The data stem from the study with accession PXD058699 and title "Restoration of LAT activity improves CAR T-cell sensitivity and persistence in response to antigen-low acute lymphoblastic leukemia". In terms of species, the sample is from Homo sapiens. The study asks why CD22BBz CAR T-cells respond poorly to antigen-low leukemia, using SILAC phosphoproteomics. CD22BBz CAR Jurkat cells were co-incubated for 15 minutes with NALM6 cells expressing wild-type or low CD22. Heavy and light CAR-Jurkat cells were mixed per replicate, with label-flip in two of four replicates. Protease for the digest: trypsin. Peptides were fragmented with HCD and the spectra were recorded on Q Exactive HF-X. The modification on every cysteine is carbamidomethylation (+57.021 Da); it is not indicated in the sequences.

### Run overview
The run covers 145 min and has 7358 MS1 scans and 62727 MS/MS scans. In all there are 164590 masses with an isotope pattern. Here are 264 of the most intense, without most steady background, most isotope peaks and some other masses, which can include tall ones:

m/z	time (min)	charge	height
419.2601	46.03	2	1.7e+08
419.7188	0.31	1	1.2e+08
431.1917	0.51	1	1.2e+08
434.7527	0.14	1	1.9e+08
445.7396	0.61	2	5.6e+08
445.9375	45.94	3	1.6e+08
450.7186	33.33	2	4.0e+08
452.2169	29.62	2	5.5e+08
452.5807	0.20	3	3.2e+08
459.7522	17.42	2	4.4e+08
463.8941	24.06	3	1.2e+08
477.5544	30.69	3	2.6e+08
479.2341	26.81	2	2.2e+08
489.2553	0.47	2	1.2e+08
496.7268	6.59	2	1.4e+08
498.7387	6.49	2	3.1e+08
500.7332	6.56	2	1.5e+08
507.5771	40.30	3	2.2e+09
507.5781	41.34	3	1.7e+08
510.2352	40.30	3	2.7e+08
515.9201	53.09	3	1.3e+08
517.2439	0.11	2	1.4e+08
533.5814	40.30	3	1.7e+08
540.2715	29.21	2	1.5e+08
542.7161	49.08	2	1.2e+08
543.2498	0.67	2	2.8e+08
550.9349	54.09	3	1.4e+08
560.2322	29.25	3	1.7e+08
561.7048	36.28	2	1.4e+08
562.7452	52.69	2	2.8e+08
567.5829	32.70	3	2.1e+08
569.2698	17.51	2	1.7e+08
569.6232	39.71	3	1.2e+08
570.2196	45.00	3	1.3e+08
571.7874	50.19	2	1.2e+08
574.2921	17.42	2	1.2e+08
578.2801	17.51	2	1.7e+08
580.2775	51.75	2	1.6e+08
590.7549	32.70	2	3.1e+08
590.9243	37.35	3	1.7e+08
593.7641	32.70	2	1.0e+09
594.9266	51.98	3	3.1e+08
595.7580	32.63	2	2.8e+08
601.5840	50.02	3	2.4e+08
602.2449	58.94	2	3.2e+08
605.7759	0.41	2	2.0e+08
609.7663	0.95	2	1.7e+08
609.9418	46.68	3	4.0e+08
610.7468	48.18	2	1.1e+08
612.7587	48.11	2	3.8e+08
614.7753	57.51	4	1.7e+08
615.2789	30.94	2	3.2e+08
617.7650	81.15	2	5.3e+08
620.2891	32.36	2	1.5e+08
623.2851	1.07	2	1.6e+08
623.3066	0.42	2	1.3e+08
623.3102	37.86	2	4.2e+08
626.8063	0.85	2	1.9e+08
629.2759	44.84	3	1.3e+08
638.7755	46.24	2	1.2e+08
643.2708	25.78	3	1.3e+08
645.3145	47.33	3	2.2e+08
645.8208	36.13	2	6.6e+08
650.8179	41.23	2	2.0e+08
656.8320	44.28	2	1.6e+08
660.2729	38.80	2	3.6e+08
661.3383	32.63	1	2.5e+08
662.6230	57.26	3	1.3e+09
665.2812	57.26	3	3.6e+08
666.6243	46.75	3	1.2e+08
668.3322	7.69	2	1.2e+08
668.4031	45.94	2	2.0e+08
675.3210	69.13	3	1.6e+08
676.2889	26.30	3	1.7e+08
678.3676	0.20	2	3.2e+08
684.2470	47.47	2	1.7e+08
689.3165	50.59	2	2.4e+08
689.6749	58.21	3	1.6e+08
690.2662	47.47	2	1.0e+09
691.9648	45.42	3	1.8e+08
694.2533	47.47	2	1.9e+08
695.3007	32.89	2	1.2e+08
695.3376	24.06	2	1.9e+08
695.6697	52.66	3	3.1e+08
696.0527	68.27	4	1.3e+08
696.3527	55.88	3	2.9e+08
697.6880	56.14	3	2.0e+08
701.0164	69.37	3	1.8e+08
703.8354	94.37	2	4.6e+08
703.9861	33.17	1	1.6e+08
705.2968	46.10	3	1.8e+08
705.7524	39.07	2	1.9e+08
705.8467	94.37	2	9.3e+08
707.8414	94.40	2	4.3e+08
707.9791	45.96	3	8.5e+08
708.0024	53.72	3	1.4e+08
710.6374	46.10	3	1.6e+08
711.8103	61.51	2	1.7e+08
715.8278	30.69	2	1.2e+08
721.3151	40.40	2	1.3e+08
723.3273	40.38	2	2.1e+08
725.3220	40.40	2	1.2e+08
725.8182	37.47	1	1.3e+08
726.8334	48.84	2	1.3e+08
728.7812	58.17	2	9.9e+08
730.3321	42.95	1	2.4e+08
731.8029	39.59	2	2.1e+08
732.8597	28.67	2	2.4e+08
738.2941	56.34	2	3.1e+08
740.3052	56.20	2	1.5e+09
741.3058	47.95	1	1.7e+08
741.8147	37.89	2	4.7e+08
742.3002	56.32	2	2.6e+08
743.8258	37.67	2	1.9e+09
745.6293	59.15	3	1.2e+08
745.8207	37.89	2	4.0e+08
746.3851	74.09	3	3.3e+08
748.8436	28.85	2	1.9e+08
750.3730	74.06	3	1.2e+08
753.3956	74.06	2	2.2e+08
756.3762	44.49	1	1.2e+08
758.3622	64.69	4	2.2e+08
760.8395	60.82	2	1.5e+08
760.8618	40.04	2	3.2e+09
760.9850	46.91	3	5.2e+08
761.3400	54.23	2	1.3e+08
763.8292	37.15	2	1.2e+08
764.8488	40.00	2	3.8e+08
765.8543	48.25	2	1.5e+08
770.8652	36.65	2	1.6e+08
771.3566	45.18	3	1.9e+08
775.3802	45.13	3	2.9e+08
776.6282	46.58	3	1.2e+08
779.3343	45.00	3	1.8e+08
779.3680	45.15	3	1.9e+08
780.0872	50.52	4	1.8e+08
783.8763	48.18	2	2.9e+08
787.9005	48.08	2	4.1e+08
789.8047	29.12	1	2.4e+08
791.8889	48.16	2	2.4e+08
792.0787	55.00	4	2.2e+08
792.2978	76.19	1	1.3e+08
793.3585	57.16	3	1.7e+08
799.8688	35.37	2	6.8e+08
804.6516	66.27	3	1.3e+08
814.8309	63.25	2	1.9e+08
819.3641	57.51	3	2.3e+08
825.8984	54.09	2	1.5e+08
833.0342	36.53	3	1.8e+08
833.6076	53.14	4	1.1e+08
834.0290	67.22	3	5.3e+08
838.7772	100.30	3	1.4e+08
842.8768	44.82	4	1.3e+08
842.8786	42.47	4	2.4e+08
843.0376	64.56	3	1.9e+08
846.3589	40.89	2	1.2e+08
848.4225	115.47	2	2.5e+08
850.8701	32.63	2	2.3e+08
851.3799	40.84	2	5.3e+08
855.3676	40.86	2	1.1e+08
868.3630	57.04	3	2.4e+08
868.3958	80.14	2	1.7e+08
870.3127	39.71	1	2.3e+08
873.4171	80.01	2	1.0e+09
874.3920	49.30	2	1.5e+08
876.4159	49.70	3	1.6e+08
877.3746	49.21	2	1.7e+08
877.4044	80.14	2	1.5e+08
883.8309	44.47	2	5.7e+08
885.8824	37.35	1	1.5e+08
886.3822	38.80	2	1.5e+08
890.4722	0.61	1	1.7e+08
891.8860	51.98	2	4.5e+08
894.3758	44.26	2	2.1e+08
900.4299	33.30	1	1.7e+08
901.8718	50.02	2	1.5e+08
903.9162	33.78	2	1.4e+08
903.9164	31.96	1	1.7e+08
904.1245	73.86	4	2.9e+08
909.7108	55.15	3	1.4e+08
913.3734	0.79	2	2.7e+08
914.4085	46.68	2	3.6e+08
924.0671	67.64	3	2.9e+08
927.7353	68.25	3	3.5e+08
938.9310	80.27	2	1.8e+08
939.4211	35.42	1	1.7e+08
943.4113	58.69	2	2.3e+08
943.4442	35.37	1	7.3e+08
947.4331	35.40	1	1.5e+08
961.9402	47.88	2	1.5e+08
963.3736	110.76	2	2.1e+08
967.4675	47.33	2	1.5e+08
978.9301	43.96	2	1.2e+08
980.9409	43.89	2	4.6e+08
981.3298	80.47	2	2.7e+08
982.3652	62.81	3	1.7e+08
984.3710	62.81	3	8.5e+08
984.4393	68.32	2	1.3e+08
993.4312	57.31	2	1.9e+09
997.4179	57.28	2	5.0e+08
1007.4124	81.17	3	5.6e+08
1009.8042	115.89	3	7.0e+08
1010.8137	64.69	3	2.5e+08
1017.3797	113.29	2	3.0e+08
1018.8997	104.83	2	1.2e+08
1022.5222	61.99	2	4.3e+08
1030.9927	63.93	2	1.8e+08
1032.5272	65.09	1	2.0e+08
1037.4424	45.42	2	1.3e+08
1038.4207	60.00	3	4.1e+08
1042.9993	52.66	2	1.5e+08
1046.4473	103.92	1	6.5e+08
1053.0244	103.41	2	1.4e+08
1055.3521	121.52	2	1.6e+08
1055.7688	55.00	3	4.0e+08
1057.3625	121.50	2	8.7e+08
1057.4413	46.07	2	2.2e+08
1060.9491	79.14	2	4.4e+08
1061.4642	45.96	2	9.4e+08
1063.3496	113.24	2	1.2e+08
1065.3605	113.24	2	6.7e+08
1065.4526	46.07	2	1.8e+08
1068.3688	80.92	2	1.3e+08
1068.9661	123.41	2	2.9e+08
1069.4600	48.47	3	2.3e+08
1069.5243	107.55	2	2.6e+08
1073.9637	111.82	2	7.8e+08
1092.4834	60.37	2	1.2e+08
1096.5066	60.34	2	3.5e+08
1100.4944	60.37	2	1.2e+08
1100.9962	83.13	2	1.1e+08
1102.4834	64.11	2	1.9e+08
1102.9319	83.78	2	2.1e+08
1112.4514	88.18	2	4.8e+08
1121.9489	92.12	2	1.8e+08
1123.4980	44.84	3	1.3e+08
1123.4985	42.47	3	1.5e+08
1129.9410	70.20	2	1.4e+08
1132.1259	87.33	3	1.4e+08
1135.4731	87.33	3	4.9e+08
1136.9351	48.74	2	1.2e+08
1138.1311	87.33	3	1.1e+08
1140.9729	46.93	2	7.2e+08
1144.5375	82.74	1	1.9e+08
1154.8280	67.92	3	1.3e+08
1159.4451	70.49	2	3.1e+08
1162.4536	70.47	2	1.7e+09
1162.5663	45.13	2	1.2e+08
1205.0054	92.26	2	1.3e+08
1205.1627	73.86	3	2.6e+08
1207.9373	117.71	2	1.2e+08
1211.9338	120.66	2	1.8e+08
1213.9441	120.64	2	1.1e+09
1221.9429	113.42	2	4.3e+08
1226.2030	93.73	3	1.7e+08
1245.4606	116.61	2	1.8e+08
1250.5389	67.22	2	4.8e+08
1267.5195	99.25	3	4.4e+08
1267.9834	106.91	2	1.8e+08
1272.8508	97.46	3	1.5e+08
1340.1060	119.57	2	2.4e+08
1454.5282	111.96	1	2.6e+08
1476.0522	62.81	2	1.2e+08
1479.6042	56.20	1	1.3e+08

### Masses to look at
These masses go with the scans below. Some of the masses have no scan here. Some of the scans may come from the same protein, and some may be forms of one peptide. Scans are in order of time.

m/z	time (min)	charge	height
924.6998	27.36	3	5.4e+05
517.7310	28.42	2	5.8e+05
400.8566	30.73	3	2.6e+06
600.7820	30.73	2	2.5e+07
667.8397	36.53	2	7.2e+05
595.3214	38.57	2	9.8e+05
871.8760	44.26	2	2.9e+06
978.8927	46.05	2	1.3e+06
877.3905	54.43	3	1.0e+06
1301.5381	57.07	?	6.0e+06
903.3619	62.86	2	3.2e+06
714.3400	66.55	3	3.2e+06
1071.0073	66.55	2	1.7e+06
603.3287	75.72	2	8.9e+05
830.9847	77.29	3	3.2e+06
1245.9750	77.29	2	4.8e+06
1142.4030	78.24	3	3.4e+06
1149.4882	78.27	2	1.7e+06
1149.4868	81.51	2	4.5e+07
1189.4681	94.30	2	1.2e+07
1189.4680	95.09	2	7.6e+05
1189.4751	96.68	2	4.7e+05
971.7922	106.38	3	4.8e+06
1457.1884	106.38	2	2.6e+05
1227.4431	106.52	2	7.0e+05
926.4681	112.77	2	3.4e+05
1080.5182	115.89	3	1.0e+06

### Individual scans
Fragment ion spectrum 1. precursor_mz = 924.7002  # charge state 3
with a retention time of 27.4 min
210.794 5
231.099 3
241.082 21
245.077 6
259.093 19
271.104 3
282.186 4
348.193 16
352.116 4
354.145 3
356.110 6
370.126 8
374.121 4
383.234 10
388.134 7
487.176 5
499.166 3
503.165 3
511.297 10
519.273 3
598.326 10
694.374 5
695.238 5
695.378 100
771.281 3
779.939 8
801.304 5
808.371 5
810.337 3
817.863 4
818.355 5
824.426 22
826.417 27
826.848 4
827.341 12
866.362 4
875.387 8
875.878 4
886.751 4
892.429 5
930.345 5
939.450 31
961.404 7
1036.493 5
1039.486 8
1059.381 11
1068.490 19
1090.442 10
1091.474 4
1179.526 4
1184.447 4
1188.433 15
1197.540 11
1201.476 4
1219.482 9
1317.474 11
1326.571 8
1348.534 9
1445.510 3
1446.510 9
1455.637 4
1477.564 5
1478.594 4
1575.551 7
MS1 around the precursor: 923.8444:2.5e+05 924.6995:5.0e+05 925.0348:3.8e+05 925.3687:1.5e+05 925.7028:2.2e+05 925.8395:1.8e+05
Labelled peaks: 282.186 y2+ +TR[Label:13C(6)], 383.234 y3+ +T, 511.297 y5+ +GA, 598.326 y6+ +S, 695.378 y7+ +P, 348.193 y7++, 824.426 y8+ +E, 939.450 y9+ +D, 1068.490 y10+ +E, 1197.540 y11+ +E, 1326.571 y12+ +E, 1455.637 y13+ +E, 519.273 b4+, 801.304 b6+ +S[Phospho]D, 930.345 b7+ +E, 1059.381 b8+ +E, 1188.433 b9+ +E, 1317.474 b10+ +E, 1446.510 b11+ +E, 1575.551 b12+ +E, 1179.526 y11-H2O+, 961.404 b8-H3PO4+, 1090.442 b9-H3PO4+, 1219.482 b10-H3PO4+, 1348.534 b11-H3PO4+, 1477.564 b12-H3PO4+, 231.099 int EE-CO, 241.082 int EE-H2O, 245.077 int DE, 259.093 int EE, 356.110 int DEE-H2O, 370.126 int EEE-H2O, 374.121 int DEE, 388.134 int EEE, 503.165 int DEEE
Putative peptide: K[Label:2H(4)]EQES[Phospho]DEEEEEEEEDEPSGATTR[Label:13C(6)]
Confidence in the match: 99%
Source protein: Biorientation of chromosomes in cell division protein 1-like 1 (BOD1L1, Q8NFC6)

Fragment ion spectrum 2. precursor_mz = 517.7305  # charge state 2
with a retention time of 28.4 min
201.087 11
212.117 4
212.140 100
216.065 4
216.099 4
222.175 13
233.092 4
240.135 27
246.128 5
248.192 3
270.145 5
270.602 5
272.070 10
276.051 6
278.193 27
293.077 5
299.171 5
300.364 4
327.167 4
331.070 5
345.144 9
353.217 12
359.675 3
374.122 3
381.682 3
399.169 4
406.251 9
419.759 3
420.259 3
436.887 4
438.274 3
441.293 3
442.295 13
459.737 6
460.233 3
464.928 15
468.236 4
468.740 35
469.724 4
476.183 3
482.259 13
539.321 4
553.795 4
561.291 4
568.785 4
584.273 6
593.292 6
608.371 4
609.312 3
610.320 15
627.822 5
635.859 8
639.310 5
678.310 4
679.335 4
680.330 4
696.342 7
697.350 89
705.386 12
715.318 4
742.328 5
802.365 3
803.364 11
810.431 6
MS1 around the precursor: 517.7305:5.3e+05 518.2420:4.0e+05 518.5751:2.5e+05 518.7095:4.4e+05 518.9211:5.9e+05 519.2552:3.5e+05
Labelled peaks: 222.175 y2+ +AK[Label:2H(4)], 353.217 y3+ +M, 482.259 y4+ +E, 610.320 y5+ +Q, 697.350 y6+ +S, 810.431 y7+ +L, 593.292 y5-NH3+, 679.335 y6-H2O+, 680.330 y6-NH3+, 240.135 b3-H3PO4+, 327.167 b4-H3PO4+, 584.273 b6-H3PO4+, 468.740 precursor-H3PO4++, 476.183 int SQEM
Putative peptide: GS[Phospho]LSQEMAK[Label:2H(4)]
Confidence in the match: 99%
Source protein: Biorientation of chromosomes in cell division protein 1-like 1 (BOD1L1, Q8NFC6)

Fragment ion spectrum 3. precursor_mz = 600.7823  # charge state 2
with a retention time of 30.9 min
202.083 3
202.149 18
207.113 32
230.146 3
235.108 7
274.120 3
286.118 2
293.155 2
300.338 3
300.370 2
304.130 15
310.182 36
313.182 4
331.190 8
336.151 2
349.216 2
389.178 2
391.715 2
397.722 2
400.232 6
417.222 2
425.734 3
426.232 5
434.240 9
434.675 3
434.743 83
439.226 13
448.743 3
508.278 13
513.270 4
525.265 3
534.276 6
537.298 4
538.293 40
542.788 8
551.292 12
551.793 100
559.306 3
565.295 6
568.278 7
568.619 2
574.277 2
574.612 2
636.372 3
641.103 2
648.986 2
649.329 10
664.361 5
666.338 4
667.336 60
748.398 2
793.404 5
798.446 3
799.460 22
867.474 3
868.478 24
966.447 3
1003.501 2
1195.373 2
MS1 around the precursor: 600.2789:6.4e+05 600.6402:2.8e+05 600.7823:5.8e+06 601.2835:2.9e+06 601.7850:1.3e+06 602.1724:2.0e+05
Labelled peaks: 310.182 y2+ +ER[Label:13C(6)], 439.226 y3+ +E, 538.293 y4+ +V, 667.336 y5+ +E, 799.460 y6+ +K[Label:2H(4)], 400.232 y6++, 966.447 y7+ +S[Phospho], 235.108 b2+ +SF, 293.155 y2-NH3+, 649.329 y5-H2O+, 391.715 y6-NH3++, 868.478 y7-H3PO4+, 434.743 y7-H3PO4++, 508.278 y8-H3PO4++, 304.130 b3-H3PO4+, 565.295 b5-H3PO4+, 664.361 b6-H3PO4+, 793.404 b7-H3PO4+, 207.113 a2+, 551.793 precursor-H3PO4++
Putative peptide: SFS[Phospho]K[Label:2H(4)]EVEER[Label:13C(6)]
Confidence in the match: 99%
Source protein: Eukaryotic translation initiation factor 4 gamma 1 (EIF4G1, Q04637)

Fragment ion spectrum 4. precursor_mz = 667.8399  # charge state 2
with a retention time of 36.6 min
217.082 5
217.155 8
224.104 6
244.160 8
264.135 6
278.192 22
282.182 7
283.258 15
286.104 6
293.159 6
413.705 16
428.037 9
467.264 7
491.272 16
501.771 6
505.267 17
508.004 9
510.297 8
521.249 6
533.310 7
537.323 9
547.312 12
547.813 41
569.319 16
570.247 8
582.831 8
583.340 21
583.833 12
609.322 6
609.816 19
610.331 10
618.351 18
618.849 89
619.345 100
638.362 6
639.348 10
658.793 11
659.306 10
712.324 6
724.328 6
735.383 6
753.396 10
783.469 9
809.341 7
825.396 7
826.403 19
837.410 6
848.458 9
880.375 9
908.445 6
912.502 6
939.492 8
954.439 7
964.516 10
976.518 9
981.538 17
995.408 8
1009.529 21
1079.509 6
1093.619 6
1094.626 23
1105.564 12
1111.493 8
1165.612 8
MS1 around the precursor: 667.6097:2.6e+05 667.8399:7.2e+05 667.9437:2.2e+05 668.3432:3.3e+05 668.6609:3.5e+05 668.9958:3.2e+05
Labelled peaks: 283.258 y2+ +K[Label:2H(4)]K[Label:2H(4)], 783.469 y6+, 912.502 y7+ +E, 1079.509 y8+ +S[Phospho], 981.538 y8-H3PO4+, 491.272 y8-H3PO4++, 1094.626 y9-H3PO4+, 547.813 y9-H3PO4++, 583.340 y10-H3PO4++, 712.324 b7-H3PO4+, 825.396 b8-H3PO4+, 954.439 b9-H3PO4+, 618.849 precursor-H3PO4++, 619.345 precursor-H3PO4++ M+1
Putative peptide: AALS[Phospho]EEELEK[Label:2H(4)]K[Label:2H(4)]
Confidence in the match: 99%
Source protein: Eukaryotic translation initiation factor 4 gamma 1 (EIF4G1, Q04637)

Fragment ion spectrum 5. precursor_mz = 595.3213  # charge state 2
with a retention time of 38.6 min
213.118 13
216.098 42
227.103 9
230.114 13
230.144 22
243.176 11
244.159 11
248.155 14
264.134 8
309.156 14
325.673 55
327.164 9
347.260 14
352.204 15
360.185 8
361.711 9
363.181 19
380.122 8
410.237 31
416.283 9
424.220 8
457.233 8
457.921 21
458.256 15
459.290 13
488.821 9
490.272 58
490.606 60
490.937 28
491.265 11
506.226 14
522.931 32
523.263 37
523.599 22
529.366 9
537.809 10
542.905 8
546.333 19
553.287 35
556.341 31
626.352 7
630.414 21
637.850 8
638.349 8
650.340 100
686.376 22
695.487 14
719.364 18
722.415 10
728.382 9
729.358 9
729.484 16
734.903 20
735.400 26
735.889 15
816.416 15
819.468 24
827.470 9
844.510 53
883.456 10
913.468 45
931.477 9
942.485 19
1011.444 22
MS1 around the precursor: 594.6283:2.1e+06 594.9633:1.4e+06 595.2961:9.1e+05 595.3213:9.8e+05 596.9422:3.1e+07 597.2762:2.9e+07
Labelled peaks: 347.260 y3+ +PVK[Label:2H(4)], 728.382 y6+ +TLS[Phospho], 827.470 y7+ +V, 942.485 y8+ +D, 537.809 y9++ +K[Label:2H(4)], 248.155 b2+ +DK[Label:2H(4)], 363.181 b3+ +D, 416.283 y4-H3PO4+, 529.366 y5-H3PO4+, 630.414 y6-H3PO4+, 729.484 y7-H3PO4+, 844.510 y8-H3PO4+, 488.821 y9-H3PO4++, 230.144 b2-H2O+, 546.333 precursor-H3PO4++
Putative peptide: DK[Label:2H(4)]DVTLS[Phospho]PVK[Label:2H(4)]
Confidence in the match: 90%
Also possible: DK[Label:2H(4)]DVT[Phospho]LSPVK[Label:2H(4)], 5%
Localization is not certain.
Source protein: Biorientation of chromosomes in cell division protein 1-like 1 (BOD1L1, Q8NFC6)

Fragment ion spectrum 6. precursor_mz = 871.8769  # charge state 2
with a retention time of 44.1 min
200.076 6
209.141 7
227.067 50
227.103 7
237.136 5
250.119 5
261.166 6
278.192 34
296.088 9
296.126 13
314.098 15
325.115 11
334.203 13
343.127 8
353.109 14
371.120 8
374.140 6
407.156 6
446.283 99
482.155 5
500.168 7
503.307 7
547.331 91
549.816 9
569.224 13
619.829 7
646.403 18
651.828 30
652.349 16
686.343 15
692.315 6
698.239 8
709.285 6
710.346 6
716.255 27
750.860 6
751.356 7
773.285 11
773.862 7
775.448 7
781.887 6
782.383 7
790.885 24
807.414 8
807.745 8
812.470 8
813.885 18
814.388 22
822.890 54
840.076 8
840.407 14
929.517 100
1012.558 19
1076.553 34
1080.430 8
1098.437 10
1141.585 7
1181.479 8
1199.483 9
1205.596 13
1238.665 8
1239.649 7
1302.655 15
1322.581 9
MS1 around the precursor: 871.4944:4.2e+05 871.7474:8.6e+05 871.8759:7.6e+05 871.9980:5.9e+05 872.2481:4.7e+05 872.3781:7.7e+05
Labelled peaks: 278.192 y2+ +PR[Label:13C(6)], 446.283 y4+ +PA, 547.331 y5+ +T, 646.403 y6+ +V, 775.448 y7+ +E, 929.517 y9+ +GP, 1076.553 y10+ +M[Oxidation], 1205.596 y11+ +E, 1302.655 y12+ +P, 651.828 y12++, 261.166 y2-NH3+, 1012.558 y10-CH4SO+, 619.829 y12-CH4SO++, 686.343 y13-H3PO4++, 750.860 y14-H3PO4++, 343.127 b4-H3PO4+, 569.224 b6-H3PO4+, 716.255 b7-H3PO4+, 773.285 b8-H3PO4+, 1098.437 b11-H3PO4+, 1199.483 b12-H3PO4+, 822.890 precursor-H3PO4++, 227.103 int PE, 374.140 int PEM[Oxidation], 751.356 y14-H3PO4++ M+1
Putative peptide: GSES[Phospho]PEM[Oxidation]GPEVTPAPR[Label:13C(6)]
Confidence in the match: 99%
Source protein: DNA-binding protein RFX5 (RFX5, P48382)

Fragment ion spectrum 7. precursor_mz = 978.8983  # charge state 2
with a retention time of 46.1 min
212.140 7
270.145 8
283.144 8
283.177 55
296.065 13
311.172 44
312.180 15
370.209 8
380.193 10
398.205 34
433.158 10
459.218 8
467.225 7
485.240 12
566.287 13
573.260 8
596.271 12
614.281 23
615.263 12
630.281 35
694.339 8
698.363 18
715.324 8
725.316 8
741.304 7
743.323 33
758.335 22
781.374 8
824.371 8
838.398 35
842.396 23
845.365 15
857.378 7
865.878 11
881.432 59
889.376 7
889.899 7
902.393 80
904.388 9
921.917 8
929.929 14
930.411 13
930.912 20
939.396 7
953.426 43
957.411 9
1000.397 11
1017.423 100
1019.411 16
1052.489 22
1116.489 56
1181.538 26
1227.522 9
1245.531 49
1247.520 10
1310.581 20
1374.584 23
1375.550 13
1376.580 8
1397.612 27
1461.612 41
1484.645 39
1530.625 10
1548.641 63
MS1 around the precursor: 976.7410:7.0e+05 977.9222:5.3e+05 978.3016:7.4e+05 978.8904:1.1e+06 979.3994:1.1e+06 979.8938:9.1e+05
Labelled peaks: 312.180 y2+ +MR[Label:13C(6)], 459.218 y3+ +M[Oxidation], 573.260 y4+ +N, 630.281 y5+ +G, 758.335 y6+ +Q, 845.365 y7+ +S, 902.393 y8+ +G, 1017.423 y9+ +D, 1116.489 y10+ +V, 1245.531 y11+ +E, 1374.584 y12+ +E, 1461.612 y13+ +S, 1548.641 y14+ +S, 296.065 b3+ +AGS[Phospho], 566.287 y5-CH4SO+, 694.339 y6-CH4SO+, 781.374 y7-CH4SO+, 838.398 y8-CH4SO+, 953.426 y9-CH4SO+, 1000.397 y9-NH3+, 1052.489 y10-CH4SO+, 1181.538 y11-CH4SO+, 1227.522 y11-H2O+, 1310.581 y12-CH4SO+, 1397.612 y13-CH4SO+, 1484.645 y14-CH4SO+, 1530.625 y14-H2O+, 865.878 y16-H3PO4++, 311.172 b4-H3PO4+, 398.205 b5-H3PO4+, 485.240 b6-H3PO4+, 614.281 b7-H3PO4+, 743.323 b8-H3PO4+, 842.396 b9-H3PO4+, 957.411 b10-H3PO4+, 433.158 int SSEE
Putative peptide: AGS[Phospho]ISSEEVDGSQGNM[Oxidation]MR[Label:13C(6)]
Confidence in the match: 90%
Also possible: AGS[Phospho]ISSEEVDGSQGNMM[Oxidation]R[Label:13C(6)], 5%
Localization is not certain.
Source protein: Biorientation of chromosomes in cell division protein 1-like 1 (BOD1L1, Q8NFC6)

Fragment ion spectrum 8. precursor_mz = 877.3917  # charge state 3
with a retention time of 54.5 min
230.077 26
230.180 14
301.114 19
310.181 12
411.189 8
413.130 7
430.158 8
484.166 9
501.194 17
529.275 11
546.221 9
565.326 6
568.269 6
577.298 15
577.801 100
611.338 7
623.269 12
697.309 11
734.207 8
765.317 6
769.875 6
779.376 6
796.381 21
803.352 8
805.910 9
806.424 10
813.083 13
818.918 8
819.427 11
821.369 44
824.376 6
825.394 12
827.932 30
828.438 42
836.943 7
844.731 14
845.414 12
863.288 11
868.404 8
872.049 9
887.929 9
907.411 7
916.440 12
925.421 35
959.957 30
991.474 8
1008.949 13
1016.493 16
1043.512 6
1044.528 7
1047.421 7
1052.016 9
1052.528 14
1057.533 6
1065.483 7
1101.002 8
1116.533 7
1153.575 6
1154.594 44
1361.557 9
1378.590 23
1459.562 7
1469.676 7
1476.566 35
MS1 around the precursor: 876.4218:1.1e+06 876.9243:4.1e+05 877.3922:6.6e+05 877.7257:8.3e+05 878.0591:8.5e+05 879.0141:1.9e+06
Labelled peaks: 310.181 y2+ +ER[Label:13C(6)], 568.269 y4+ +EE, 697.309 y5+ +E, 796.381 y6+ +V, 925.421 y7+ +E, 1057.533 y8+ +K[Label:2H(4)], 529.275 y8++, 1154.594 y9+ +P, 577.801 y9++, 1008.949 y17++, 1065.483 y18++ +I, 1101.002 y19++ +A, 230.077 b2+ +DN, 301.114 b3+ +A, 430.158 b4+ +E, 501.194 b5+ +A, 1361.557 b13+, 1476.566 b14+ +D, 907.411 y7-H2O+, 887.929 y15-H3PO4++, 916.440 y16-H3PO4++, 959.957 y17-H3PO4++, 1016.493 y18-H3PO4++, 1052.016 y19-H3PO4++, 1116.533 y20-H3PO4++, 413.130 b4-NH3+, 484.166 b5-NH3+, 1378.590 b14-H3PO4+, 844.731 precursor-H3PO4+++, 230.180 int PK[Label:2H(4)]
Putative peptide: DNAEAISGHS[Phospho]VEADPK[Label:2H(4)]EVEEEER[Label:13C(6)]
Confidence in the match: 98%
Source protein: Biorientation of chromosomes in cell division protein 1-like 1 (BOD1L1, Q8NFC6)

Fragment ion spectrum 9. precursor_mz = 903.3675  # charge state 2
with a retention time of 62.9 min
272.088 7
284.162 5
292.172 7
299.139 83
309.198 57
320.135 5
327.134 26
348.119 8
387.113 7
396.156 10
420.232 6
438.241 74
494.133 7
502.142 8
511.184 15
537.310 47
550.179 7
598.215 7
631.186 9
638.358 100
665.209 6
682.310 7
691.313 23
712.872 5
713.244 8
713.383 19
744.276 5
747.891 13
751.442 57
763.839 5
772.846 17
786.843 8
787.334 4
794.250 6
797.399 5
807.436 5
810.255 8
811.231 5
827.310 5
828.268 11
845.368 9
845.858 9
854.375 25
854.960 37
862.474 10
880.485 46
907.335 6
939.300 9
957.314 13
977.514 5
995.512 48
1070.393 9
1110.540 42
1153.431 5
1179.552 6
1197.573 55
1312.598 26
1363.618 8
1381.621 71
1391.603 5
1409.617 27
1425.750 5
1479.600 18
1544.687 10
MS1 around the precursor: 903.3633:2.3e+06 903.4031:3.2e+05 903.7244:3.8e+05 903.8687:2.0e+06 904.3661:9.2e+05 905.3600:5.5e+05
Labelled peaks: 309.198 y2+ +QR[Label:13C(6)], 438.241 y3+ +E, 537.310 y4+ +V, 638.358 y5+ +T, 751.442 y6+ +L, 880.485 y7+ +E, 995.512 y8+ +D, 1110.540 y9+ +D, 1197.573 y10+ +S, 1312.598 y11+ +D, 1479.600 y12+ +S[Phospho], 327.134 b2+ +YY, 494.133 b3+ +S[Phospho], 292.172 y2-NH3+, 420.232 y3-H2O+, 862.474 y7-H2O+, 1179.552 y10-H2O+, 1381.621 y12-H3PO4+, 691.313 y12-H3PO4++, 1544.687 y13-H3PO4+, 772.846 y13-H3PO4++, 396.156 b3-H3PO4+, 511.184 b4-H3PO4+, 598.215 b5-H3PO4+, 713.244 b6-H3PO4+, 828.268 b7-H3PO4+, 957.314 b8-H3PO4+, 1070.393 b9-H3PO4+, 299.139 a2+, 854.375 precursor-H3PO4++
Putative peptide: YYS[Phospho]DSDDELTVEQR[Label:13C(6)]
Confidence in the match: 99%
Source protein: Biorientation of chromosomes in cell division protein 1-like 1 (BOD1L1, Q8NFC6)

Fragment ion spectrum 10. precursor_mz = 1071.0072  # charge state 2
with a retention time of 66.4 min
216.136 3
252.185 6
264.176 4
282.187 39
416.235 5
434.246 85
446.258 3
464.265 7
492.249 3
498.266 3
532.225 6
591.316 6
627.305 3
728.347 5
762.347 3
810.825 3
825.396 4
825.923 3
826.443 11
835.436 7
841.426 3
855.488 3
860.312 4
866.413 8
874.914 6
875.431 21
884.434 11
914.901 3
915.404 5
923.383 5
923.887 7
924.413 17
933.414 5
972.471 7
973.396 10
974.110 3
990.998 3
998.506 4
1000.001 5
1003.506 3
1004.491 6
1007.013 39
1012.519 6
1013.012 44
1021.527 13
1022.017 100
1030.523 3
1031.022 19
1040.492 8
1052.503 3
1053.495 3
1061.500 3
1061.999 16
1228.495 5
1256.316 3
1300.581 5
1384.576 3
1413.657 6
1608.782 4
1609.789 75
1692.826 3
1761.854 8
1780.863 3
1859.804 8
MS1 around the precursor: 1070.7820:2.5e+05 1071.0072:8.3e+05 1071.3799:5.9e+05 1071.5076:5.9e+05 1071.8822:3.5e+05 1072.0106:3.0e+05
Labelled peaks: 282.187 y2+ +TR[Label:13C(6)], 498.266 y4+ +TD, 627.305 y5+ +E, 1040.492 y9+, 1300.581 y11+ +ME, 1413.657 y12+ +I, 1609.789 y14+ +PV, 264.176 b2+ +R[Label:13C(6)]T, 532.225 b4+ +ST[Phospho], 728.347 b6+ +PV, 841.426 b7+ +I, 972.471 b8+ +M, 1859.804 b16+, 1692.826 y15-H3PO4+, 434.246 b4-H3PO4+, 1761.854 b16-H3PO4+, 1022.017 precursor-H3PO4++, 1061.999 precursor-H2O++
Putative peptide: R[Label:13C(6)]TST[Phospho]PVIMEGVQEETDTR[Label:13C(6)]
Confidence in the match: 95%
Source protein: Biorientation of chromosomes in cell division protein 1-like 1 (BOD1L1, Q8NFC6)

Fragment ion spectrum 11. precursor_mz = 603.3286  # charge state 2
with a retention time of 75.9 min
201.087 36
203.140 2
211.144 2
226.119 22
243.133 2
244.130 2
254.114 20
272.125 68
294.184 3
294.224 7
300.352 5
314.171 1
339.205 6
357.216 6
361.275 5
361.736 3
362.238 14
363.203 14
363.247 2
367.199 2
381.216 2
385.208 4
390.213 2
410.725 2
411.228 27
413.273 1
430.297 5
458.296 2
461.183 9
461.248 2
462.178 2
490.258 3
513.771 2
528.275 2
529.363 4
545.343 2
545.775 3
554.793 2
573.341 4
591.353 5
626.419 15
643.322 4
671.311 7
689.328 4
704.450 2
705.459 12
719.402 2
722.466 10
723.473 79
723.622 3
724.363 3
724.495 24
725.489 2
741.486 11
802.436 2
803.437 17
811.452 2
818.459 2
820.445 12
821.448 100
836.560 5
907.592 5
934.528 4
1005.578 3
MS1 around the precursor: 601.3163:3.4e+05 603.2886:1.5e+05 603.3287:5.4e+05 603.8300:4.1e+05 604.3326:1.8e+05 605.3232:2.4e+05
Labelled peaks: 361.275 y3+ +PLK[Label:2H(4)], 528.275 y4+ +S[Phospho], 821.448 y7+ +PPV, 411.228 y7++, 934.528 y8+ +L, 1005.578 y9+ +A, 201.087 b2+ +EA, 272.125 b3+ +A, 385.208 b4+ +L, 430.297 y4-H3PO4+, 529.363 y5-H3PO4+, 626.419 y6-H3PO4+, 723.473 y7-H3PO4+, 803.437 y7-H2O+, 362.238 y7-H3PO4++, 836.560 y8-H3PO4+, 907.592 y9-H3PO4+, 254.114 b3-H2O+, 367.199 b4-H2O+, 244.130 a3+, 357.216 a4+, 211.144 int LP, 294.184 int PPV, 461.183 int PPVS[Phospho]
Putative peptide: EAALPPVS[Phospho]PLK[Label:2H(4)]
Confidence in the match: 99%
Source protein: Eukaryotic translation initiation factor 4 gamma 1 (EIF4G1, Q04637)

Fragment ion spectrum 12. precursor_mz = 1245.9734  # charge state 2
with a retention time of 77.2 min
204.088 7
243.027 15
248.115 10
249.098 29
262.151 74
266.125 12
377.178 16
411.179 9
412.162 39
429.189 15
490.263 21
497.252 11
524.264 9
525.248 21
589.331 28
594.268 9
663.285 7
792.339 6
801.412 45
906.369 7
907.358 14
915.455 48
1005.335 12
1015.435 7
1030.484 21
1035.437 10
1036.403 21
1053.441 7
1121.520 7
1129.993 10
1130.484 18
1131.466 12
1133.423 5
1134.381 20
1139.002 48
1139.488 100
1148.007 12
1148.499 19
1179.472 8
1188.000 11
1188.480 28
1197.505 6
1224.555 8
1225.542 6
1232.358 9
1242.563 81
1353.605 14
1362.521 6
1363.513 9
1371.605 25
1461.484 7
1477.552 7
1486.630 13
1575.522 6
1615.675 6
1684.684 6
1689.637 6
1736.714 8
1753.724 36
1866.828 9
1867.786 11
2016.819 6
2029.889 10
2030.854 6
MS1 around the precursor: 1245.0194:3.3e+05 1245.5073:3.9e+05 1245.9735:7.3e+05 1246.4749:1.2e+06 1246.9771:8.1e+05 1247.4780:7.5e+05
Labelled peaks: 262.151 y2+ +SR, 377.178 y3+ +D, 490.263 y4+ +L, 589.331 y5+ +V, 801.412 y7+ +PD, 915.455 y8+ +N, 1030.484 y9+ +D, 1242.563 y11+ +PD, 1371.605 y12+ +E, 1486.630 y13+ +D, 1615.675 y14+ +E, 266.125 b2+ +QH, 429.189 b3+ +Y, 1224.555 y11-H2O+, 1225.542 y11-NH3+, 1353.605 y12-H2O+, 1684.684 y15-H3PO4+, 248.115 b2-H2O+, 249.098 b2-NH3+, 411.179 b3-H2O+, 412.162 b3-NH3+, 524.264 b4-H2O+, 525.248 b4-NH3+, 1232.358 b9-NH3+
Putative peptide: QHYLS[Phospho]S[Phospho]EDEPDDNPDVLDSR
Confidence in the match: 99%
Source protein: Biorientation of chromosomes in cell division protein 1-like 1 (BOD1L1, Q8NFC6)

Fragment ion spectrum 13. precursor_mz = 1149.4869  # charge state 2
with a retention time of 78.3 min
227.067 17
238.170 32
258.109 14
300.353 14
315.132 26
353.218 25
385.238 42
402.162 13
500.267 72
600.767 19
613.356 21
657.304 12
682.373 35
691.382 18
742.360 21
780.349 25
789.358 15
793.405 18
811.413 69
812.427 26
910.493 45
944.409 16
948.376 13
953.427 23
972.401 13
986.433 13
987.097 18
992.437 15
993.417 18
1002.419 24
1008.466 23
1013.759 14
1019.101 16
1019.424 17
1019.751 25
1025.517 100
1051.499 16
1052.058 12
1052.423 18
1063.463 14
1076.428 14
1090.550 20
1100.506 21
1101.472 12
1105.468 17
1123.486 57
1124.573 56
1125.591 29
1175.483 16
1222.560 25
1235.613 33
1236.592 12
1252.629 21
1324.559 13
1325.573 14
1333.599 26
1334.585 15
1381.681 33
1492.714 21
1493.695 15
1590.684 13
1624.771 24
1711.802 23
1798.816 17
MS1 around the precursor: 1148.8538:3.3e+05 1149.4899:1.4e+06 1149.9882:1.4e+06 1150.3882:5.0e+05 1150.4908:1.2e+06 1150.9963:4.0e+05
Labelled peaks: 238.170 y2+ +SK[Label:2H(4)], 385.238 y3+ +F, 500.267 y4+ +D, 613.356 y5+ +I, 780.349 y6+ +S[Phospho], 1008.466 y8+ +VE, 1123.486 y9+ +D, 1222.560 y10+ +V, 992.437 y17++, 315.132 b3+ +GQE, 402.162 b4+ +S, 1076.428 b10+, 1175.483 b11+ +V, 682.373 y6-H3PO4+, 811.413 y7-H3PO4+, 910.493 y8-H3PO4+, 1025.517 y9-H3PO4+, 1105.468 y9-H2O+, 1124.573 y10-H3PO4+, 1252.629 y11-H3PO4+, 1333.599 y11-NH3+, 1381.681 y12-H3PO4+, 1590.684 y13-NH3+, 1624.771 y14-H3PO4+, 1711.802 y15-H3PO4+, 1798.816 y16-H3PO4+, 1100.506 precursor-H3PO4++, 258.109 int QE
Putative peptide: GQESSSDQEQVDVES[Phospho]IDFSK[Label:2H(4)]
Confidence in the match: 99%
Source protein: Chromosome alignment-maintaining phosphoprotein 1 (CHAMP1, Q96JM3)

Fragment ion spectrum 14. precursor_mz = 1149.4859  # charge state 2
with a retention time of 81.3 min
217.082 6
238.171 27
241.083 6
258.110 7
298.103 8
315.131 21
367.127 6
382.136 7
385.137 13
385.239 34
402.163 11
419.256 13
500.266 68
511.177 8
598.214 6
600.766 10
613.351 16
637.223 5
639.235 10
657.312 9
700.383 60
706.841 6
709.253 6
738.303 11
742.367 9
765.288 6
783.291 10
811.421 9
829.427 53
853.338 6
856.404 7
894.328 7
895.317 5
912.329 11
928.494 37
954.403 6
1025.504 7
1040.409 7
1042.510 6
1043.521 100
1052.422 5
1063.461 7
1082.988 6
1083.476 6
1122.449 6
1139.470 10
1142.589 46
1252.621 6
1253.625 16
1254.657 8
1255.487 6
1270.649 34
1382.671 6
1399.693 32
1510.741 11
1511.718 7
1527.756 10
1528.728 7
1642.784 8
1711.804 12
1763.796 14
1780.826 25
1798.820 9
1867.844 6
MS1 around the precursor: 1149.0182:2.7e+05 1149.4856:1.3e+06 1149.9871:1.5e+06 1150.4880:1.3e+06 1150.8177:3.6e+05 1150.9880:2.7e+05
Same precursor as scan 13, but 3 min later. A modification may sit on another residue here, which would move the fragments between the two sites. Shared peaks include scan 13's b3+, b4+, y2+, y3+, y4+ and y5+.
Labelled peaks: 238.171 y2+ +SK[Label:2H(4)], 385.239 y3+ +F, 500.266 y4+ +D, 613.351 y5+ +I, 700.383 y6+ +S, 829.427 y7+ +E, 928.494 y8+ +V, 1043.521 y9+ +D, 1142.589 y10+ +V, 1270.649 y11+ +Q, 1399.693 y12+ +E, 1527.756 y13+ +Q, 1642.784 y14+ +D, 315.131 b3+ +GQE, 402.163 b4+ +S, 811.421 y7-H2O+, 1025.504 y9-H2O+, 1253.625 y11-NH3+, 1382.671 y12-NH3+, 1711.804 y15-H3PO4+, 856.404 y15-H3PO4++, 1798.820 y16-H3PO4+, 298.103 b3-NH3+, 385.137 b4-NH3+, 217.082 int ES, 258.110 int QE
Putative peptide: GQESSS[Phospho]DQEQVDVESIDFSK[Label:2H(4)]
Confidence in the match: 80%
Also possible: GQESS[Phospho]SDQEQVDVESIDFSK[Label:2H(4)], 15%
Localization is not certain.
Source protein: Chromosome alignment-maintaining phosphoprotein 1 (CHAMP1, Q96JM3)

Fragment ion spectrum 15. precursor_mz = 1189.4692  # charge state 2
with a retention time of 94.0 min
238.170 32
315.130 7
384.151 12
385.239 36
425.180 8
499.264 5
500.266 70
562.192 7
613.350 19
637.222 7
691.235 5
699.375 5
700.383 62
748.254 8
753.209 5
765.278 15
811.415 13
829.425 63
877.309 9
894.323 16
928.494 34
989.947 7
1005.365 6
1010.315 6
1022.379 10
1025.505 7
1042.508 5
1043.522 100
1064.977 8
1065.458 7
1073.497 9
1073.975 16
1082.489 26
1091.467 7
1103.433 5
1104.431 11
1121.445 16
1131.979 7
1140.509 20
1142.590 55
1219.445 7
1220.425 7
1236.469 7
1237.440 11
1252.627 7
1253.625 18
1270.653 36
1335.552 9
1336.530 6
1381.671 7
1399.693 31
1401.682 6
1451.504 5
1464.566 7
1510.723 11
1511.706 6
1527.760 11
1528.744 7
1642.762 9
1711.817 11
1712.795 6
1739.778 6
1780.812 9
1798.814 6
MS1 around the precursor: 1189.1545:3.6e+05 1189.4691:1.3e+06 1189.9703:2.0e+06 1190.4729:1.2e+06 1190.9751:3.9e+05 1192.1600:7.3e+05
Compared with scan 13, this peptide measures about 79.96 Da heavier. The peaks in common include scan 13's b3+, y2+, y3+, y4+ and y5+.
Labelled peaks: 238.170 y2+ +SK[Label:2H(4)], 385.239 y3+ +F, 500.266 y4+ +D, 613.350 y5+ +I, 700.383 y6+ +S, 829.425 y7+ +E, 928.494 y8+ +V, 1043.522 y9+ +D, 1142.590 y10+ +V, 1270.653 y11+ +Q, 1399.693 y12+ +E, 1527.760 y13+ +Q, 315.130 b3+ +GQE, 811.415 y7-H2O+, 1025.505 y9-H2O+, 1252.627 y11-H2O+, 1253.625 y11-NH3+, 1381.671 y12-H2O+, 1510.723 y13-NH3+, 1712.795 y15-NH3+, 384.151 b4-H3PO4+, 753.209 b7-H3PO4+, 1010.315 b9-H3PO4+, 1237.440 b11-H3PO4+
Putative peptide: GQES[Phospho]S[Phospho]SDQEQVDVESIDFSK[Label:2H(4)]
Confidence in the match: 50%
Also possible: GQES[Phospho]SS[Phospho]DQEQVDVESIDFSK[Label:2H(4)], 35%; GQESS[Phospho]S[Phospho]DQEQVDVESIDFSK[Label:2H(4)], 10%
Localization is not certain.
Source protein: Chromosome alignment-maintaining phosphoprotein 1 (CHAMP1, Q96JM3)

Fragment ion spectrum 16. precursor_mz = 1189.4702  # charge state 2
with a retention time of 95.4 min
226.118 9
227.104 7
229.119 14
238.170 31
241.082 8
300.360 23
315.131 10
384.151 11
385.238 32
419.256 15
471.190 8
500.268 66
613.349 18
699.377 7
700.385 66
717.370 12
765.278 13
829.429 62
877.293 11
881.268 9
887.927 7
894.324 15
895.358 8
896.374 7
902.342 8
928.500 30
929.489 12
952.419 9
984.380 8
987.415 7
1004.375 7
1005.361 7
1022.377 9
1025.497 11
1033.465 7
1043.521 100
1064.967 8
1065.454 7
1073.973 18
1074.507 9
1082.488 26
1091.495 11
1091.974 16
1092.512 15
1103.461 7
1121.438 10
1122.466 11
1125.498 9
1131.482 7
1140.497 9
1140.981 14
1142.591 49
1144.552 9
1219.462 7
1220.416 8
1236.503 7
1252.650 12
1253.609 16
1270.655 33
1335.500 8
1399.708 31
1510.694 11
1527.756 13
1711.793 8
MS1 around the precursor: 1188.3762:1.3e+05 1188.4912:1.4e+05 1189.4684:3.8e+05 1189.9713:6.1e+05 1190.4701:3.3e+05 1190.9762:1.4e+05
Compared with scan 13, the neutral mass is about 79.97 Da heavier. Shared peaks include that scan's b3+, y2+, y3+, y4+ and y5+.
Labelled peaks: 238.170 y2+ +SK[Label:2H(4)], 385.238 y3+ +F, 500.268 y4+ +D, 613.349 y5+ +I, 700.385 y6+ +S, 829.429 y7+ +E, 928.500 y8+ +V, 1043.521 y9+ +D, 1142.591 y10+ +V, 1270.655 y11+ +Q, 1399.708 y12+ +E, 1527.756 y13+ +Q, 315.131 b3+ +GQE, 1252.650 y11-H2O+, 1253.609 y11-NH3+, 1711.793 y15-H3PO4+, 384.151 b4-H3PO4+, 471.190 b5-H3PO4+, 881.268 b8-H3PO4+, 1140.497 precursor-H3PO4++, 229.119 int VE
Putative peptide: GQES[Phospho]SS[Phospho]DQEQVDVESIDFSK[Label:2H(4)]
Confidence in the match: 60%
Also possible: GQESS[Phospho]S[Phospho]DQEQVDVESIDFSK[Label:2H(4)], 25%; GQES[Phospho]S[Phospho]SDQEQVDVESIDFSK[Label:2H(4)], 10%
Localization is not certain.
Source protein: Chromosome alignment-maintaining phosphoprotein 1 (CHAMP1, Q96JM3)

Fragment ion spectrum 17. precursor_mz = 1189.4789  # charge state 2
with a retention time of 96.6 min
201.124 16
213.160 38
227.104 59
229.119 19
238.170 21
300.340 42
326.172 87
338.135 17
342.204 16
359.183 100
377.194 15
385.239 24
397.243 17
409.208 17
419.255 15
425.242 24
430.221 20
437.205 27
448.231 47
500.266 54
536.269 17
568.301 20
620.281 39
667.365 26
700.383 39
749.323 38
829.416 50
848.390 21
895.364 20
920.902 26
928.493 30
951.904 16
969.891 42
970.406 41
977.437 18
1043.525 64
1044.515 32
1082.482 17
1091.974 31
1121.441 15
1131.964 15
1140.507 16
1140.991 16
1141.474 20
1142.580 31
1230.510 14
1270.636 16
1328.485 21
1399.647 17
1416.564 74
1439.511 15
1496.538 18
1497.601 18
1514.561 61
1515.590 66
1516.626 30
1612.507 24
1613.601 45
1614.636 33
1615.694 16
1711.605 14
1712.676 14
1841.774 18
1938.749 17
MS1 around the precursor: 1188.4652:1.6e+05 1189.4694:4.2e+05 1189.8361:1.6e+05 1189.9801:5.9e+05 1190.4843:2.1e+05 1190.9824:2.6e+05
Labelled peaks: 238.170 y2+ +SK[Label:2H(4)], 385.239 y3+ +F, 500.266 y4+ +D, 700.383 y6+ +SI, 829.416 y7+ +E, 928.493 y8+ +V, 1043.525 y9+ +D, 1142.580 y10+ +V, 1270.636 y11+ +Q
Putative peptide: GQES[Phospho]S[Phospho]SDQEQVDVESIDFSK[Label:2H(4)]
Confidence in the match: 40%
Also possible: GQESS[Phospho]S[Phospho]DQEQVDVESIDFSK[Label:2H(4)], 25%; GQES[Phospho]SS[Phospho]DQEQVDVESIDFSK[Label:2H(4)], 25%
Localization is not certain.
Source protein: Chromosome alignment-maintaining phosphoprotein 1 (CHAMP1, Q96JM3)

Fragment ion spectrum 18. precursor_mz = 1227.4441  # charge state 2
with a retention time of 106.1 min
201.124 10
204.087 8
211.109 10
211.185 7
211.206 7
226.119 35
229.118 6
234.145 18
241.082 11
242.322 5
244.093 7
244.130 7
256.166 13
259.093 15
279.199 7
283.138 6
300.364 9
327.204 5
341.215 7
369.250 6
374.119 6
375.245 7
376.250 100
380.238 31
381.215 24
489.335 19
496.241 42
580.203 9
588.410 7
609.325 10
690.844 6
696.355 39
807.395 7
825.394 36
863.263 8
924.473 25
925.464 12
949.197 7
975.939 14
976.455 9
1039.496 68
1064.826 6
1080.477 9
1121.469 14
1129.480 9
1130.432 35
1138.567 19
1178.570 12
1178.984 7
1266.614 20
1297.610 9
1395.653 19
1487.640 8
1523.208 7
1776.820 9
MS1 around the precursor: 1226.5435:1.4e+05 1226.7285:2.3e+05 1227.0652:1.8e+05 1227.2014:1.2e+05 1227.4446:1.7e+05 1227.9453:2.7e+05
Labelled peaks: 234.145 y2+ +SK, 381.215 y3+ +F, 496.241 y4+ +D, 609.325 y5+ +I, 696.355 y6+ +S, 825.394 y7+ +E, 924.473 y8+ +V, 1039.496 y9+ +D, 1138.567 y10+ +V, 1266.614 y11+ +Q, 1395.653 y12+ +E, 807.395 y7-H2O+
Putative peptide: GQES[Phospho]S[Phospho]S[Phospho]DQEQVDVESIDFSK
Confidence in the match: 90%
Source protein: Chromosome alignment-maintaining phosphoprotein 1 (CHAMP1, Q96JM3)

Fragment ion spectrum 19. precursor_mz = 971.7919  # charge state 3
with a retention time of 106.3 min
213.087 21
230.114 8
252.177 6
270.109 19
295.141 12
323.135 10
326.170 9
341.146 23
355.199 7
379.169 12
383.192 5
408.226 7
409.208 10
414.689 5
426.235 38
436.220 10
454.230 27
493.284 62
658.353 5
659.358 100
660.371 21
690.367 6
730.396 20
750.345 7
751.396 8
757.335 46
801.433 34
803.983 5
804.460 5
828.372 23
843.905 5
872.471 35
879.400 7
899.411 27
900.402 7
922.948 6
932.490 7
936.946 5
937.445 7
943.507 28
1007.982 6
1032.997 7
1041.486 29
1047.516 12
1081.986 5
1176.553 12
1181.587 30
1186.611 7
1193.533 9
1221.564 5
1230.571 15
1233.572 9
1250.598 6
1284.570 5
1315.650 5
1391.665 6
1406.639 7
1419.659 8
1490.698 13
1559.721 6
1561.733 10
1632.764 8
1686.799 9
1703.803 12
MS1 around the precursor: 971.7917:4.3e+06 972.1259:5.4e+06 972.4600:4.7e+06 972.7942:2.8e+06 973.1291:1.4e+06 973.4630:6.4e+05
Labelled peaks: 252.177 y2+ +AR[Label:13C(6)], 493.284 y5+ +PGS, 757.335 y7+ +PS[Phospho], 379.169 y7++, 828.372 y8+ +A, 414.689 y8++, 899.411 y9+ +A, 1041.486 y11+ +AA, 1081.986 y21++, 1230.571 y24++ +PSL, 341.146 b4+, 454.230 b5+ +L, 751.396 b8+ +PSL, 1686.799 b17+, 843.905 b17++, 936.946 b18++ +W, 1007.982 b20++ +AA, 659.358 y7-H3PO4+, 730.396 y8-H3PO4+, 801.433 y9-H3PO4+, 872.471 y10-H3PO4+, 943.507 y11-H3PO4+, 1186.611 y13-H3PO4+, 1315.650 y14-H3PO4+, 1559.721 y16-H3PO4+, 1032.997 y21-H3PO4++, 1181.587 y24-H3PO4++, 1221.564 y24-H2O++, 323.135 b4-H2O+, 436.220 b5-H2O+, 426.235 a5+, 213.087 int PD, 270.109 int GPD, 326.170 int PDL, 383.192 int GPDL, 937.445 b18++ M+1
Putative peptide: AGPDLPSLPSHALEDEGWAAAAPS[Phospho]PGSAR[Label:13C(6)]
Confidence in the match: 98%
Source protein: Cdc42 effector protein 4 (CDC42EP4, Q9H3Q1)

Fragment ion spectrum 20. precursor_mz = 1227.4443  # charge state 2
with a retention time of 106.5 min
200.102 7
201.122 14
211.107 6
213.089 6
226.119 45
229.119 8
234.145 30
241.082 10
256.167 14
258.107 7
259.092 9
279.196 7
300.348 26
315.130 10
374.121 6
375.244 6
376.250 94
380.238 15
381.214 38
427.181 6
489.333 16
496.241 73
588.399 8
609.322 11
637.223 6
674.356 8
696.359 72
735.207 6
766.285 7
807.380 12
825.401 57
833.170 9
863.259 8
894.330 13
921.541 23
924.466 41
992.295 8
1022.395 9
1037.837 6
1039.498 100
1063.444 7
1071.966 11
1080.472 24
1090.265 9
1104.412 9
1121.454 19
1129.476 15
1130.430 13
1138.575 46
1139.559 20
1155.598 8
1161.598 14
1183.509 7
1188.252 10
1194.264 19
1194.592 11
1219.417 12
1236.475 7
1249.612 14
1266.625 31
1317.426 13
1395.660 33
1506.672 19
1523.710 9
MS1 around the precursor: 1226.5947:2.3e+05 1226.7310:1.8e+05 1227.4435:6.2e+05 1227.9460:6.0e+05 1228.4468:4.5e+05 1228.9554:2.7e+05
Same precursor as scan 18 and at about the same time. The peaks in common include that scan's y5+, y6+, y7+, y8+, y9+, y10+, y11+ and y12+.
Labelled peaks: 234.145 y2+ +SK, 381.214 y3+ +F, 496.241 y4+ +D, 609.322 y5+ +I, 696.359 y6+ +S, 825.401 y7+ +E, 924.466 y8+ +V, 1039.498 y9+ +D, 1138.575 y10+ +V, 1266.625 y11+ +Q, 1395.660 y12+ +E, 1523.710 y13+ +Q, 315.130 b3+ +GQE, 1188.252 b9+, 833.170 b7-H3PO4+, 201.122 int SI, 211.107 int VE-H2O, 229.119 int VE, 258.107 int QE
Putative peptide: GQES[Phospho]S[Phospho]S[Phospho]DQEQVDVESIDFSK
Confidence in the match: 98%
Source protein: Chromosome alignment-maintaining phosphoprotein 1 (CHAMP1, Q96JM3)

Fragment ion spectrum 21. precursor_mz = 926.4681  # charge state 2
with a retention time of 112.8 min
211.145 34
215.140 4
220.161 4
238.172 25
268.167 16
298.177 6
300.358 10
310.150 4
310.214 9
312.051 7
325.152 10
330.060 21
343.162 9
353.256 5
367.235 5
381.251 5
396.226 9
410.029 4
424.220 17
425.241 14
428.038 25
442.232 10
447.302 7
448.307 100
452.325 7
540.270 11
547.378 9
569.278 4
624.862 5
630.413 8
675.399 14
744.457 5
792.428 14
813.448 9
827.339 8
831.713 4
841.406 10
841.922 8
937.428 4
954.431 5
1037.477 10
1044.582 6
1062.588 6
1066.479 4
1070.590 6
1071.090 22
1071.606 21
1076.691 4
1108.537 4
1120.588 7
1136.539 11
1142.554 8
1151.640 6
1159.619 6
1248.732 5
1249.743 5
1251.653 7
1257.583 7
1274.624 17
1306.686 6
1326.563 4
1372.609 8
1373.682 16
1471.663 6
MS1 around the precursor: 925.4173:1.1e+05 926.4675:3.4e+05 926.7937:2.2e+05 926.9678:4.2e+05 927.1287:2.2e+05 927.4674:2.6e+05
Labelled peaks: 238.172 y2+ +SK[Label:2H(4)], 448.307 y4+ +PI, 547.378 y5+ +V, 1142.554 y10+, 1257.583 y11+ +D, 1372.609 y12+ +D, 1471.663 y13+ +V, 841.406 y15++ +PL, 268.167 b3+ +GLP, 381.251 b4+ +L, 220.161 y2-H2O+, 630.413 y6-H3PO4+, 744.457 y7-H3PO4+, 1044.582 y10-H3PO4+, 1159.619 y11-H3PO4+, 1274.624 y12-H3PO4+, 1373.682 y13-H3PO4+, 792.428 y15-H3PO4++, 353.256 a4+, 298.177 int PIS, 310.214 int PLV, 425.241 int PLVD, 540.270 int PLVDD
Putative peptide: GLPLVDDGGWNT[Phospho]VPISK[Label:2H(4)]
Confidence in the match: 99%
Source protein: Eukaryotic translation initiation factor 4 gamma 1 (EIF4G1, Q04637)

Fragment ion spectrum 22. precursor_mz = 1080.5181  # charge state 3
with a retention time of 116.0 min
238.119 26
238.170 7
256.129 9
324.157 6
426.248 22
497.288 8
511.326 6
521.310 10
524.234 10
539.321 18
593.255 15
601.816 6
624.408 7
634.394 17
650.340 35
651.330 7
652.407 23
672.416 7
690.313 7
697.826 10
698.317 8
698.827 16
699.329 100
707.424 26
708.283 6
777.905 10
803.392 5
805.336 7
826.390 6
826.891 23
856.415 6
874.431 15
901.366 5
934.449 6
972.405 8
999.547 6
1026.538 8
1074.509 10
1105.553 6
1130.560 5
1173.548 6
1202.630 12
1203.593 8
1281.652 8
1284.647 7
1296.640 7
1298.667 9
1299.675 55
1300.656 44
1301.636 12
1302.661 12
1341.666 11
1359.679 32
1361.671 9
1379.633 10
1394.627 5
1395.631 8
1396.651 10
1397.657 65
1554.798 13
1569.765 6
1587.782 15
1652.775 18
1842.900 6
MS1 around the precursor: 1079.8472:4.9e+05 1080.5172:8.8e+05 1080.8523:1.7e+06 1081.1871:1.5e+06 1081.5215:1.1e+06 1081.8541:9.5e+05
Labelled peaks: 238.170 y2+ +SK[Label:2H(4)], 426.248 y4+ +ST, 497.288 y5+ +A, 707.424 y7+ +PL, 874.431 y8+ +S[Phospho], 1074.509 y10+ +AE, 1397.657 y13+ +PPE, 699.329 y13++, 1652.775 y16+ +PSA, 826.891 y16++, 539.321 b6+, 652.407 b7+ +I, 1026.538 b11+, 1302.661 b13+ +FE, 1359.679 b14+ +G, 1587.782 b16+ +PM, 1842.900 b19+ +PSA, 856.415 y8-H2O+, 1202.630 y12-H3PO4+, 601.816 y12-H3PO4++, 1299.675 y13-H3PO4+, 1379.633 y13-H2O+, 650.340 y13-H3PO4++, 1554.798 y16-H3PO4+, 777.905 y16-H3PO4++, 521.310 b6-H2O+, 634.394 b7-H2O+, 1284.647 b13-H2O+, 1341.666 b14-H2O+, 1569.765 b16-H2O+, 511.326 a6+, 624.408 a7+, 238.119 int TGP-H2O, 256.129 int TGP, 324.157 int PPE, 524.234 int PPEAE
Putative peptide: ATGPVLISTADFEGPMPSAPPEAES[Phospho]PLASTSK[Label:2H(4)]
Confidence in the match: 90%
Source protein: Biorientation of chromosomes in cell division protein 1-like 1 (BOD1L1, Q8NFC6)

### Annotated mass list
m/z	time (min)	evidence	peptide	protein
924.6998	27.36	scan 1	K[Label:2H(4)]EQES[Phospho]DEEEEEEEEDEPSGATTR[Label:13C(6)]	BOD1L1
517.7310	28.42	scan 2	GS[Phospho]LSQEMAK[Label:2H(4)]	BOD1L1
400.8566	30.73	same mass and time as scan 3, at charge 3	SFS[Phospho]K[Label:2H(4)]EVEER[Label:13C(6)]	EIF4G1
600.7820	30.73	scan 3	SFS[Phospho]K[Label:2H(4)]EVEER[Label:13C(6)]	EIF4G1
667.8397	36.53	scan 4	AALS[Phospho]EEELEK[Label:2H(4)]K[Label:2H(4)]	EIF4G1
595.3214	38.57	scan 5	DK[Label:2H(4)]DVTLS[Phospho]PVK[Label:2H(4)] (site uncertain)	BOD1L1
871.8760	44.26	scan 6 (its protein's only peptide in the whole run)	GSES[Phospho]PEM[Oxidation]GPEVTPAPR[Label:13C(6)]	RFX5 (rests on one peptide)
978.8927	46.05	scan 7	AGS[Phospho]ISSEEVDGSQGNM[Oxidation]MR[Label:13C(6)] (site uncertain)	BOD1L1
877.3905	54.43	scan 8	DNAEAISGHS[Phospho]VEADPK[Label:2H(4)]EVEEEER[Label:13C(6)]	BOD1L1
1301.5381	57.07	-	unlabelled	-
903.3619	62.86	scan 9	YYS[Phospho]DSDDELTVEQR[Label:13C(6)]	BOD1L1
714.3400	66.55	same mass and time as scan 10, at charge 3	R[Label:13C(6)]TST[Phospho]PVIMEGVQEETDTR[Label:13C(6)]	BOD1L1
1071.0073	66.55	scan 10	R[Label:13C(6)]TST[Phospho]PVIMEGVQEETDTR[Label:13C(6)]	BOD1L1
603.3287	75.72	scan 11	EAALPPVS[Phospho]PLK[Label:2H(4)]	EIF4G1
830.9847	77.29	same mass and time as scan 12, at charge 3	QHYLS[Phospho]S[Phospho]EDEPDDNPDVLDSR	BOD1L1
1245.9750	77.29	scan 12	QHYLS[Phospho]S[Phospho]EDEPDDNPDVLDSR	BOD1L1
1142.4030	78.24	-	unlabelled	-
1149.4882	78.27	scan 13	GQESSSDQEQVDVES[Phospho]IDFSK[Label:2H(4)]	CHAMP1
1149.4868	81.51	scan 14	GQESSS[Phospho]DQEQVDVESIDFSK[Label:2H(4)] (site uncertain)	CHAMP1
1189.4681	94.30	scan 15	GQES[Phospho]S[Phospho]SDQEQVDVESIDFSK[Label:2H(4)] (site uncertain)	CHAMP1
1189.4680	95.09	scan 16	GQES[Phospho]SS[Phospho]DQEQVDVESIDFSK[Label:2H(4)] (site uncertain)	CHAMP1
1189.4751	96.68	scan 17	GQES[Phospho]S[Phospho]SDQEQVDVESIDFSK[Label:2H(4)] (site uncertain)	CHAMP1
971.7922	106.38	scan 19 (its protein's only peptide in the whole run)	AGPDLPSLPSHALEDEGWAAAAPS[Phospho]PGSAR[Label:13C(6)]	CDC42EP4 (rests on one peptide)
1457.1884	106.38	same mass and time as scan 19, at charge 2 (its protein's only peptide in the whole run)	AGPDLPSLPSHALEDEGWAAAAPS[Phospho]PGSAR[Label:13C(6)]	CDC42EP4 (rests on one peptide)
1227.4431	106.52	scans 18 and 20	GQES[Phospho]S[Phospho]S[Phospho]DQEQVDVESIDFSK	CHAMP1
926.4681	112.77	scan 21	GLPLVDDGGWNT[Phospho]VPISK[Label:2H(4)]	EIF4G1
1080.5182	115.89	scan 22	ATGPVLISTADFEGPMPSAPPEAES[Phospho]PLASTSK[Label:2H(4)]	BOD1L1

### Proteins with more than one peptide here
- Scans 1, 2, 5, 7, 8, 9, 10, 12 and 22: 9 peptides of Biorientation of chromosomes in cell division protein 1-like 1 (BOD1L1, Q8NFC6). These scans cover residues 480-493, 657-674, 1076-1084, 1525-1534, 1699-1716, 2179-2210, 2744-2766, 2775-2794 and 2982-3004 of its 3051 residues.
- Scans 3, 4, 11 and 21: 4 peptides of Eukaryotic translation initiation factor 4 gamma 1 (EIF4G1, Q04637). These scans cover residues 1043-1059, 1185-1193 and 1224-1245 of its 1599 residues.